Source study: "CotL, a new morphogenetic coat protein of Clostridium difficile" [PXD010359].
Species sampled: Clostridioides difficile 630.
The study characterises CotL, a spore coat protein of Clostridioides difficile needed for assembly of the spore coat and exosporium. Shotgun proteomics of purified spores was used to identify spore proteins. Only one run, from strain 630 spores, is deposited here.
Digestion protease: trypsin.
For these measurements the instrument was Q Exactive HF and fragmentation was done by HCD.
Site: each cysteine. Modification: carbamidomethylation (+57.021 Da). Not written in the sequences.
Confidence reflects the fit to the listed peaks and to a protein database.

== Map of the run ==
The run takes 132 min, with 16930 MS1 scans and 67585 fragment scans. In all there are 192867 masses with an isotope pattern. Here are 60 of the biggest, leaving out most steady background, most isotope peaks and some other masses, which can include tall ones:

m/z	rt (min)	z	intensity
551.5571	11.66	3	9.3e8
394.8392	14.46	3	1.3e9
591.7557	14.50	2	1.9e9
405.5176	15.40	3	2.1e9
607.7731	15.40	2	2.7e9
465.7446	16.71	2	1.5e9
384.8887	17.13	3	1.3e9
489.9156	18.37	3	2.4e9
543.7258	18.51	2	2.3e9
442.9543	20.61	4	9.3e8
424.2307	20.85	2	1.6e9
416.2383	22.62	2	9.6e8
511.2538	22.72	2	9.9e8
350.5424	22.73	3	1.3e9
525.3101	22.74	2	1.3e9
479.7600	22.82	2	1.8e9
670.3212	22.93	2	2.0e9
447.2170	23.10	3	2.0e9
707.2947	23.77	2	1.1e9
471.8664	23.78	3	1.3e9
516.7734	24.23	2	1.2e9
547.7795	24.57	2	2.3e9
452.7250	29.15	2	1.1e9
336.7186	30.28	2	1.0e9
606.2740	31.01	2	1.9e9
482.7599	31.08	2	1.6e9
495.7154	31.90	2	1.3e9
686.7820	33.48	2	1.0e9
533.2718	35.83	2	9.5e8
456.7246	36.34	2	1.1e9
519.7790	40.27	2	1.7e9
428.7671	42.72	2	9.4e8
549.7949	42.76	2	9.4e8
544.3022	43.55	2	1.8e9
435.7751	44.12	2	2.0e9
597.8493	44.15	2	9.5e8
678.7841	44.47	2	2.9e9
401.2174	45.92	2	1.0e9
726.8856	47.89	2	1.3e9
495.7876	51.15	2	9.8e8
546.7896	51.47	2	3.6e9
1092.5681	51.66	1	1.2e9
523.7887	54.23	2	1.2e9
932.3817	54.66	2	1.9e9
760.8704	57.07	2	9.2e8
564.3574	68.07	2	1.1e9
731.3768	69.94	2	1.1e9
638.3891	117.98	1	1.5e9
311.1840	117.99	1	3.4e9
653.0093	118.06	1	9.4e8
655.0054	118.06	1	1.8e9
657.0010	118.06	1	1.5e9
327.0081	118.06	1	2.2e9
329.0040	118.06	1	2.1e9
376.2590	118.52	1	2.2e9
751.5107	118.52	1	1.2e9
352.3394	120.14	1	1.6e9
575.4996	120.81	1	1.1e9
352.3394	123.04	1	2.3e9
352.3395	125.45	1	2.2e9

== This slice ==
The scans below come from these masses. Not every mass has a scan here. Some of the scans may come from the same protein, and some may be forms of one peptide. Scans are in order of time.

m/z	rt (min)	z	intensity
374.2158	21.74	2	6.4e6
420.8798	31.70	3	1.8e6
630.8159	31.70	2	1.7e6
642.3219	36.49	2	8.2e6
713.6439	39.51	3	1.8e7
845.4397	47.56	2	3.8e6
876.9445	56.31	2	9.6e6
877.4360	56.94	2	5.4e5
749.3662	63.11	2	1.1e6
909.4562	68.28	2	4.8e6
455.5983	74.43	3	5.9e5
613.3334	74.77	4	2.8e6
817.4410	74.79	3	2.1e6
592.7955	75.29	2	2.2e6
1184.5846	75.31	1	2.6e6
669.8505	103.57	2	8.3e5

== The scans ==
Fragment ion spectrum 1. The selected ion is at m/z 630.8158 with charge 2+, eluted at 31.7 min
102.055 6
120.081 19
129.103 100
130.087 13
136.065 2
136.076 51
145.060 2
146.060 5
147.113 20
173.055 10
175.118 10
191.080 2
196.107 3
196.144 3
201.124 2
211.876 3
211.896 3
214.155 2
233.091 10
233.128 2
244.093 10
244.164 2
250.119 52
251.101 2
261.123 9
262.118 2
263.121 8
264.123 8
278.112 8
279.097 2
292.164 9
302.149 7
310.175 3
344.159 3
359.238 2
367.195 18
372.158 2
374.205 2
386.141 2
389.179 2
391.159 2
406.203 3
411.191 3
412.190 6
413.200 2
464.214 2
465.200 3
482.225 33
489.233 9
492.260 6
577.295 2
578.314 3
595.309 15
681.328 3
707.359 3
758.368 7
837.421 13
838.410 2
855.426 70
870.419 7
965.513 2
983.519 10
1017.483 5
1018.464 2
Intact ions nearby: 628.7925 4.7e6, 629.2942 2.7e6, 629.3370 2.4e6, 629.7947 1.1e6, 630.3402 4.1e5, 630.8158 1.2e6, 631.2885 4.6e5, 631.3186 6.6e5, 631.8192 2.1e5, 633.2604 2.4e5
What it could be:
1. NYKPYIN(deam)GYK | 99%
Source protein: Hydrolase, NUDIX family (CD630_19840, Q187U3)
Annotation: 129.103 is y(1)-H2O, 130.087 is y(1)-NH3, 136.076 is imm Y, 145.060 is internal-N(deam)G-CO, 147.113 is y(1), 173.055 is internal-N(deam)G, 233.128 is internal-PY-CO, 250.119 is a(2), 261.123 is internal-PY, 278.112 is b(2), 292.164 is y(2)-H2O, 310.175 is y(2), 367.195 is y(3), 374.205 is internal-PYI, 389.179 is b(3)-NH3, 406.203 is b(3), 464.214 is y(4)-H2O, 465.200 is y(4)-NH3, 482.225 is y(4), 489.233 is internal-PYIN(deam), 492.260 is y(8)++, 595.309 is y(5), 758.368 is y(6), 838.410 is y(7)-NH3, 855.426 is y(7), 983.519 is y(8)

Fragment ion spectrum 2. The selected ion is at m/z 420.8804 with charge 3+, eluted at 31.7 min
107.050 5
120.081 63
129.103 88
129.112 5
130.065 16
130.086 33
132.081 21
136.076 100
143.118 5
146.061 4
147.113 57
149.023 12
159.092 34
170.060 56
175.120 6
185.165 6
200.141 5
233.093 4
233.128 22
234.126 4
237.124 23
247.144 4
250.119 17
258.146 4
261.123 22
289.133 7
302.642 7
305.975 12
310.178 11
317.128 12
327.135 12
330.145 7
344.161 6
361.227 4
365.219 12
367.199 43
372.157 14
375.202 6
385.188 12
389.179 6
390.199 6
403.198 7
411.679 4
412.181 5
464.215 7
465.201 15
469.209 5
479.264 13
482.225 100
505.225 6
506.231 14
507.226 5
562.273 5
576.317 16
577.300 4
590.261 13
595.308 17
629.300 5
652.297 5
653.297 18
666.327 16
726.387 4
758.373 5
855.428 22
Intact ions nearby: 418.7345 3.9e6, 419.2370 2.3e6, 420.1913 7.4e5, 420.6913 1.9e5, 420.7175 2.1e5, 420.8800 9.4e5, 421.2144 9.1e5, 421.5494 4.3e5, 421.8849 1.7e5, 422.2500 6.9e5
Same neutral mass as scan 1, in a different charge state and at about the same time. Shared peaks include that scan's y(1), y(2), y(3), y(4), y(5), y(6) and y(7).
What it could be:
1. NYKPYIN(deam)GYK | 99%
Source protein: Hydrolase, NUDIX family (CD630_19840, Q187U3)
Annotation: 129.103 is y(1)-H2O, 130.086 is y(1)-NH3, 136.076 is imm Y, 147.113 is y(1), 233.128 is internal-PY-CO, 250.119 is a(2), 261.123 is internal-PY, 310.178 is y(2), 367.199 is y(3), 389.179 is b(3)-NH3, 464.215 is y(4)-H2O, 465.201 is y(4)-NH3, 482.225 is y(4), 595.308 is y(5), 666.327 is b(5), 758.373 is y(6), 855.428 is y(7)

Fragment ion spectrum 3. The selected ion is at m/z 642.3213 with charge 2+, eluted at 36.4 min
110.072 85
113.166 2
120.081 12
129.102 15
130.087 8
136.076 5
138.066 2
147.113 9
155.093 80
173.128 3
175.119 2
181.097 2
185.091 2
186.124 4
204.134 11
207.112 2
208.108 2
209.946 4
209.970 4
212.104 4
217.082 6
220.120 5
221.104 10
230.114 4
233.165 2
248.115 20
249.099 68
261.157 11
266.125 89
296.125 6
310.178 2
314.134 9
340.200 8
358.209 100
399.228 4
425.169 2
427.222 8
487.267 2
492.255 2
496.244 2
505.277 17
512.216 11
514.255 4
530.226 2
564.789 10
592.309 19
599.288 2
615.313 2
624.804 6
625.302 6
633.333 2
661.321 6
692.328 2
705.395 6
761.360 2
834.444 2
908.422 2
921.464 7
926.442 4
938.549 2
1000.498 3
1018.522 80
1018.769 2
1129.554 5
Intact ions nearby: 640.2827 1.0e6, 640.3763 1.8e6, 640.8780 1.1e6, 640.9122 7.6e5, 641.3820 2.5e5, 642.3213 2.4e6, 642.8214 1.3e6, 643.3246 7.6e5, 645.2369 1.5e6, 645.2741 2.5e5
What it could be:
1. HQPSEISFPGGK | 99%
Source protein: Hydrolase, NUDIX family (CD630_19840, Q187U3)
Annotation: 110.072 is imm H, 120.081 is imm F, 129.102 is y(1)-H2O, 130.087 is y(1)-NH3, 147.113 is y(1), 185.091 is internal-PS, 186.124 is y(2)-H2O, 204.134 is y(2), 212.104 is internal-PGG, 217.082 is internal-SE, 248.115 is b(2)-H2O, 249.099 is b(2)-NH3, 261.157 is y(3), 266.125 is b(2), 296.125 is internal-PSE-H2O, 314.134 is internal-PSE, 340.200 is y(4)-H2O, 358.209 is y(4), 427.222 is internal-PSEI, 505.277 is y(5), 564.789 is y(11)-H2O++, 592.309 is y(6), 661.321 is internal-PSEISF, 705.395 is y(7), 761.360 is b(7)-H2O, 834.444 is y(8), 908.422 is b(8)-H2O, 921.464 is y(9), 926.442 is b(8), 1018.522 is y(10), 1129.554 is y(11)-NH3

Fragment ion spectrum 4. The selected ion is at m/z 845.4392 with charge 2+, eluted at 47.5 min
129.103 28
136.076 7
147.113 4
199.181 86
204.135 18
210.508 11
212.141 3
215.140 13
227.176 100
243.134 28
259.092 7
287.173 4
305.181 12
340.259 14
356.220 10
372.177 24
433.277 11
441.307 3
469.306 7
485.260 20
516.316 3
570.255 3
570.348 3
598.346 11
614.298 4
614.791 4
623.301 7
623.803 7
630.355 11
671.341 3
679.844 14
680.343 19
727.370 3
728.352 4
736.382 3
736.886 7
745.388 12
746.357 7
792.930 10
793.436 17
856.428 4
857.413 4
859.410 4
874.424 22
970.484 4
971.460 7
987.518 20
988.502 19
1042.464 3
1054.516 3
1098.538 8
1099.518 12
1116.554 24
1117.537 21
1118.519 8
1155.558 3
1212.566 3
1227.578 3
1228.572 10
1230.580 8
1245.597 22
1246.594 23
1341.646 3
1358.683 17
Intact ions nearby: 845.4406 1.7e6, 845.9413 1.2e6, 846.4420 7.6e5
What it could be: no peptide assigned

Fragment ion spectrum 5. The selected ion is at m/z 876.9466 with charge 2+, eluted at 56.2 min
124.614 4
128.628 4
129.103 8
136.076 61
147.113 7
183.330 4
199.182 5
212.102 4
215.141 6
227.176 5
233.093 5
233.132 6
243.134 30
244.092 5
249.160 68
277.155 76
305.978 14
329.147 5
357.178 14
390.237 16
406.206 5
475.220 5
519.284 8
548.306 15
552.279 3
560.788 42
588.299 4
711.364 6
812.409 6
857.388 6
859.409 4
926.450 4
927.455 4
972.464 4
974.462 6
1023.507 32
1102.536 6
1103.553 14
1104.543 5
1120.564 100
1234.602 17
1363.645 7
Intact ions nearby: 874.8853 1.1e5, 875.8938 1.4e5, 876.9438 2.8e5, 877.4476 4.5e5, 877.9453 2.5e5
What it could be:
1. YLLENPPNTYSNTVK | 99%
Source protein: Hydrolase, NUDIX family (CD630_19840, Q187U3)
Annotation: 129.103 is y(1)-H2O, 136.076 is imm Y, 147.113 is y(1), 199.182 is internal-LL-CO, 212.102 is internal-NP, 227.176 is internal-LL, 243.134 is internal-LE, 244.092 is internal-EN, 249.160 is a(2), 277.155 is b(2), 357.178 is internal-LEN, 390.237 is b(3), 519.284 is b(4), 548.306 is y(5), 552.279 is y(10)-NH3++, 560.788 is y(10)++, 711.364 is y(6), 812.409 is y(7), 926.450 is y(8), 927.455 is y(8) iso1, 1023.507 is y(9), 1102.536 is y(10)-H2O, 1103.553 is y(10)-NH3, 1120.564 is y(10), 1234.602 is y(11), 1363.645 is y(12)

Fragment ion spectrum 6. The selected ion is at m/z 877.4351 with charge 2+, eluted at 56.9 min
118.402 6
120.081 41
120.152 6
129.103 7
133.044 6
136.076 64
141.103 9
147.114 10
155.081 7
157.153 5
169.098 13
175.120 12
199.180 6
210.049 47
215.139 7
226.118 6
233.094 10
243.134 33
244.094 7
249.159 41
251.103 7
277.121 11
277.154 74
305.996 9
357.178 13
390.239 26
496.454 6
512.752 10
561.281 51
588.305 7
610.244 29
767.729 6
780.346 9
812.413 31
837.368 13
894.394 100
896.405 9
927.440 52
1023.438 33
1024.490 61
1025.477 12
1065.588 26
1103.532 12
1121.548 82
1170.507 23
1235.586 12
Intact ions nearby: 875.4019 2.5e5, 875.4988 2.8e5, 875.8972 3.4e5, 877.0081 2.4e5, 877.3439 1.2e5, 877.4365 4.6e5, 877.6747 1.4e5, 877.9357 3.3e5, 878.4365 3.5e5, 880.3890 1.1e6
Compared with scan 5, the neutral mass is about 0.98 Da heavier. The peaks in common include that scan's b(2), b(3), y(1) and y(7). Shifted by that mass, divided by the ion's charge: that scan's y(8) to 927.440, y(9) to 1024.490, y(10) to 1121.548, y(10)++ to 561.281, y(11) to 1235.586.
What it could be:
1. YLLENPPN(deam)TYSNTVK | 95%
Source protein: Hydrolase, NUDIX family (CD630_19840, Q187U3)
Annotation: 129.103 is y(1)-H2O, 136.076 is imm Y, 147.114 is y(1), 215.139 is internal-LE-CO, 233.094 is internal-YS-H2O, 243.134 is internal-LE, 244.094 is internal-EN, 249.159 is a(2), 251.103 is internal-YS, 277.154 is b(2), 357.178 is internal-LEN, 390.239 is b(3), 512.752 is y(9)++, 561.281 is y(10)++, 812.413 is y(7), 927.440 is y(8), 1024.490 is y(9), 1103.532 is y(10)-H2O, 1121.548 is y(10), 1235.586 is y(11)

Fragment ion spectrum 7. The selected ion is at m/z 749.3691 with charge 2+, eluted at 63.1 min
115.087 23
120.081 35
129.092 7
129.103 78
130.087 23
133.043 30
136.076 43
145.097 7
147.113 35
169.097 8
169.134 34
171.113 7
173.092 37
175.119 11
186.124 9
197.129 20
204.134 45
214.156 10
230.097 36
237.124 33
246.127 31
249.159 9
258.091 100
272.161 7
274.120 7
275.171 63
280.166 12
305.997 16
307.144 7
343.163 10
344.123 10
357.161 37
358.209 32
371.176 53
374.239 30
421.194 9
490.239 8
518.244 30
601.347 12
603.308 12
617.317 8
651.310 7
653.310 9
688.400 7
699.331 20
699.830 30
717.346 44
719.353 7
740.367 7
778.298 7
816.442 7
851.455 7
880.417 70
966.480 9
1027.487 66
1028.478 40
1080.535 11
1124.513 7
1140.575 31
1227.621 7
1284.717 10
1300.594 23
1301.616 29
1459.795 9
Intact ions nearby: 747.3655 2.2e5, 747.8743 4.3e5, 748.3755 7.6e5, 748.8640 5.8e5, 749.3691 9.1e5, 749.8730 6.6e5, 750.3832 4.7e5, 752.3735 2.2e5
What it could be: no reliable match

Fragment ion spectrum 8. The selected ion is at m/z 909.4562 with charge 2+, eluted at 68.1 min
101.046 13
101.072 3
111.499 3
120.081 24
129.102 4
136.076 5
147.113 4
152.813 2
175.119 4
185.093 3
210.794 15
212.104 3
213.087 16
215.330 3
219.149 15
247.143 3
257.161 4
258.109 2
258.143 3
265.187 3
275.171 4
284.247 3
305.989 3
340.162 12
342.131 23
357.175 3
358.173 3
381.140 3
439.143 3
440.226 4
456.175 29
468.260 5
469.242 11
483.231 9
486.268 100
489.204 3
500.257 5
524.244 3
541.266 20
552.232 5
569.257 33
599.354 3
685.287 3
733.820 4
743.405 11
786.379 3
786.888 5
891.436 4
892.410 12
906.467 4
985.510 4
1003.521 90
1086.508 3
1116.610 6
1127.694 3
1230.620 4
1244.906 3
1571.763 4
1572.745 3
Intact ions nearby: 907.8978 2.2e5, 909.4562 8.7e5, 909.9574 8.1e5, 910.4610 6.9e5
What it could be:
1. VFPDENLPYGSIPNQK | 99%
Source protein: Hydrolase, NUDIX family (CD630_19840, Q187U3)
Annotation: 101.072 is imm Q, 120.081 is imm F, 129.102 is y(1)-H2O, 136.076 is imm Y, 147.113 is y(1), 185.093 is internal-PD-CO, 212.104 is internal-PN, 213.087 is internal-PD, 219.149 is a(2), 247.143 is b(2), 257.161 is y(2)-H2O, 258.143 is y(2)-NH3, 275.171 is y(2), 340.162 is internal-PNQ, 342.131 is internal-PDE, 357.175 is internal-ENL, 456.175 is internal-PDEN, 469.242 is y(4)-NH3, 486.268 is y(4), 569.257 is internal-PDENL, 599.354 is y(5), 685.287 is b(6)-NH3, 743.405 is y(7), 786.379 is y(14)++, 786.888 is y(14)++ iso1, 906.467 is y(8), 985.510 is y(9)-H2O, 1003.521 is y(9), 1116.610 is y(10), 1571.763 is y(14)

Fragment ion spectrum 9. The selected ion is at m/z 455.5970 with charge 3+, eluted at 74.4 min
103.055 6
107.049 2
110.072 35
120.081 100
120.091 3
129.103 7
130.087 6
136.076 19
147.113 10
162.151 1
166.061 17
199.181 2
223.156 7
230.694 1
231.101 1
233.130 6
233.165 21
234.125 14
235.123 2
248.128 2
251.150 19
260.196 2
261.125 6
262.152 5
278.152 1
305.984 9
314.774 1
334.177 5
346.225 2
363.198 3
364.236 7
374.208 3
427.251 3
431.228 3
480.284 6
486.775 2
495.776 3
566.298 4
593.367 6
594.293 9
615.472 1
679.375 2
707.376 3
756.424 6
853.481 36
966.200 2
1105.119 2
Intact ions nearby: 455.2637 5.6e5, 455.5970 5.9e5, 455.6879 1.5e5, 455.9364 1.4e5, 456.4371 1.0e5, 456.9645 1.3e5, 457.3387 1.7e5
What it could be:
1. FIIHPYLGYIK with an M+1 precursor | 99%
Source protein: Hydrolase, NUDIX family (CD630_19840, Q187U3)
Annotation: 110.072 is imm H, 120.081 is imm F, 129.103 is y(1)-H2O, 130.087 is y(1)-NH3, 136.076 is imm Y, 147.113 is y(1), 223.156 is internal-IH-CO, 233.130 is internal-PY-CO, 233.165 is a(2), 251.150 is internal-IH, 260.196 is y(2), 261.125 is internal-PY, 334.177 is internal-YLG, 364.236 is internal-IIH, 374.208 is internal-PYL, 427.251 is y(7)++, 431.228 is internal-PYLG, 480.284 is y(4), 495.776 is y(8)++, 593.367 is y(5), 594.293 is internal-PYLGY, 707.376 is internal-PYLGYI, 756.424 is y(6), 853.481 is y(7)

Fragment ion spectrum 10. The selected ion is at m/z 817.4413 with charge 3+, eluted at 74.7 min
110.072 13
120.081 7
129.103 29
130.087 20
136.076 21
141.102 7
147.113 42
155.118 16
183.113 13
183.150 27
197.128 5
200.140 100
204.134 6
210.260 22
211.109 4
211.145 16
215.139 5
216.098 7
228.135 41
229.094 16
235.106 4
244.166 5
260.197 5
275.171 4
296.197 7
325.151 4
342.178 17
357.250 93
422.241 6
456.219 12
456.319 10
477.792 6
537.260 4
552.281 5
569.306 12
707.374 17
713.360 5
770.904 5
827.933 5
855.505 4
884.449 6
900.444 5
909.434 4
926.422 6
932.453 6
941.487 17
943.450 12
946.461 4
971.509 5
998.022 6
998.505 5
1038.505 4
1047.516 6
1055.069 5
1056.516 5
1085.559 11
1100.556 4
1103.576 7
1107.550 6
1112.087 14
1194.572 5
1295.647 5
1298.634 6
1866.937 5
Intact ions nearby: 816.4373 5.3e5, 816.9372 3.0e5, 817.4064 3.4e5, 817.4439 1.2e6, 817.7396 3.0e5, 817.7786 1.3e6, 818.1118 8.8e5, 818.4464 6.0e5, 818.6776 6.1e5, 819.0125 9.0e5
What it could be:
1. NINNLNINKDEVDHTFLVPIK | 99%
Source protein: Hydrolase, NUDIX family (CD630_19840, Q187U3)
Annotation: 110.072 is imm H, 120.081 is imm F, 129.103 is y(1)-H2O, 130.087 is y(1)-NH3, 147.113 is y(1), 183.150 is internal-PI-CO, 197.128 is internal-VP, 200.140 is a(2), 211.109 is b(2)-NH3, 211.145 is internal-PI, 228.135 is b(2), 229.094 is internal-NN, 260.197 is y(2), 325.151 is b(3)-NH3, 342.178 is b(3), 357.250 is y(3), 456.219 is b(4), 456.319 is y(4), 477.792 is y(8)++, 552.281 is b(5)-NH3, 569.306 is b(5), 932.453 is b(16)-H2O++, 1055.069 is y(18)++, 1103.576 is y(19)-NH3++, 1112.087 is y(19)++

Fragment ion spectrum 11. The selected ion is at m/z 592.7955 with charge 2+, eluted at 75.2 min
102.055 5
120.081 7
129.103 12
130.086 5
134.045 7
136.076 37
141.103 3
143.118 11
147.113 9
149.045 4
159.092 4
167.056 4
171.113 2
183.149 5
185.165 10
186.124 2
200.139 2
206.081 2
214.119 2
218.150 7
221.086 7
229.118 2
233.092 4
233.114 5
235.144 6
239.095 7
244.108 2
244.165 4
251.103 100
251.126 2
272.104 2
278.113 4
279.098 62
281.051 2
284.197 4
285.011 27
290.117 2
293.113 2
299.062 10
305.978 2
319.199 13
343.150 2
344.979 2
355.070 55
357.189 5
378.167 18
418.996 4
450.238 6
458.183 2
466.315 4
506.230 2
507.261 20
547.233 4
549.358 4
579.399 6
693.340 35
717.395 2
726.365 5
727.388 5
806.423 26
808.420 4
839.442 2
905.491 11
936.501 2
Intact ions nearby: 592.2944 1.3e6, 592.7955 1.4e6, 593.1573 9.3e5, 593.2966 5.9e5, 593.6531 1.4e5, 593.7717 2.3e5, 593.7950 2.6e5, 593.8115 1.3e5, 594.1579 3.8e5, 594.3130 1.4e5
What it could be:
1. DYVIWGMTAK with an M+1 precursor | 99%
Source protein: Hydrolase, NUDIX family (CD630_19840, Q187U3)
Annotation: 129.103 is y(1)-H2O, 130.086 is y(1)-NH3, 136.076 is imm Y, 147.113 is y(1), 159.092 is imm W, 200.139 is y(2)-H2O, 218.150 is y(2), 244.108 is internal-WG, 251.103 is a(2), 279.098 is b(2), 290.117 is internal-GMT, 319.199 is y(3), 378.167 is b(3), 450.238 is y(4), 507.261 is y(5), 693.340 is y(6), 806.423 is y(7), 905.491 is y(8)

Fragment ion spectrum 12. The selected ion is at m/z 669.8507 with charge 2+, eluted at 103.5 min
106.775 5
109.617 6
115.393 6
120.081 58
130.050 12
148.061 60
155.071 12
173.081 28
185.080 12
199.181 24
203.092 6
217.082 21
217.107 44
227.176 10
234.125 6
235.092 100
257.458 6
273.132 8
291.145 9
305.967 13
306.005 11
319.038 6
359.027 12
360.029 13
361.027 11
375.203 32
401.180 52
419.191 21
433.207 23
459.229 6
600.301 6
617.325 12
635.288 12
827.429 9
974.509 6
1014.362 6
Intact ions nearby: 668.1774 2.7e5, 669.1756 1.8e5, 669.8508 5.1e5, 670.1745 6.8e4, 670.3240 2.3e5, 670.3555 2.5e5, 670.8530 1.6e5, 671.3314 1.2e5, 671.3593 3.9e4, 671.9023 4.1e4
What it could be:
1. ILENFLNFLSE | 85%
Source protein: Hydrolase, NUDIX family (CD630_19840, Q187U3)
Annotation: 120.081 is imm F, 130.050 is y(1)-H2O, 148.061 is y(1), 199.181 is a(2), 217.082 is y(2)-H2O, 227.176 is b(2), 235.092 is y(2), 375.203 is internal-NFL, 600.301 is b(5)-NH3, 617.325 is b(5), 827.429 is b(7)-NH3, 974.509 is b(8)-NH3

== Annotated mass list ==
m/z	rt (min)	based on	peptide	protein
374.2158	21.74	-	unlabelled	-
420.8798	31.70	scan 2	NYKPYIN(deam)GYK	Hydrolase, NUDIX family (Q187U3)
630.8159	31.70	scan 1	NYKPYIN(deam)GYK	Hydrolase, NUDIX family (Q187U3)
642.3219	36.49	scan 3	HQPSEISFPGGK	Hydrolase, NUDIX family (Q187U3)
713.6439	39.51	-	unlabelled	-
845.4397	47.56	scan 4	unlabelled	-
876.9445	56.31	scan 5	YLLENPPNTYSNTVK	Hydrolase, NUDIX family (Q187U3)
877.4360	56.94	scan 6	YLLENPPN(deam)TYSNTVK	Hydrolase, NUDIX family (Q187U3)
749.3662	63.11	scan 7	unlabelled	-
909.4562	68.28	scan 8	VFPDENLPYGSIPNQK	Hydrolase, NUDIX family (Q187U3)
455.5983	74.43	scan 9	FIIHPYLGYIK with an M+1 precursor	Hydrolase, NUDIX family (Q187U3)
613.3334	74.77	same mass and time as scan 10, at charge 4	NINNLNINKDEVDHTFLVPIK	Hydrolase, NUDIX family (Q187U3)
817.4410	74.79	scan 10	NINNLNINKDEVDHTFLVPIK	Hydrolase, NUDIX family (Q187U3)
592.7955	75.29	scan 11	DYVIWGMTAK with an M+1 precursor	Hydrolase, NUDIX family (Q187U3)
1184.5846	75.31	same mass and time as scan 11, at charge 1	DYVIWGMTAK with an M+1 precursor	Hydrolase, NUDIX family (Q187U3)
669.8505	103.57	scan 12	ILENFLNFLSE	Hydrolase, NUDIX family (Q187U3)

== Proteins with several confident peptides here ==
- Scans 1, 2, 3, 5, 6, 8, 9, 10, 11 and 12: 8 peptides of Hydrolase, NUDIX family (CD630_19840, Q187U3). These scans cover residues 11-20, 51-62, 103-165 and 183-203 of its 203 residues.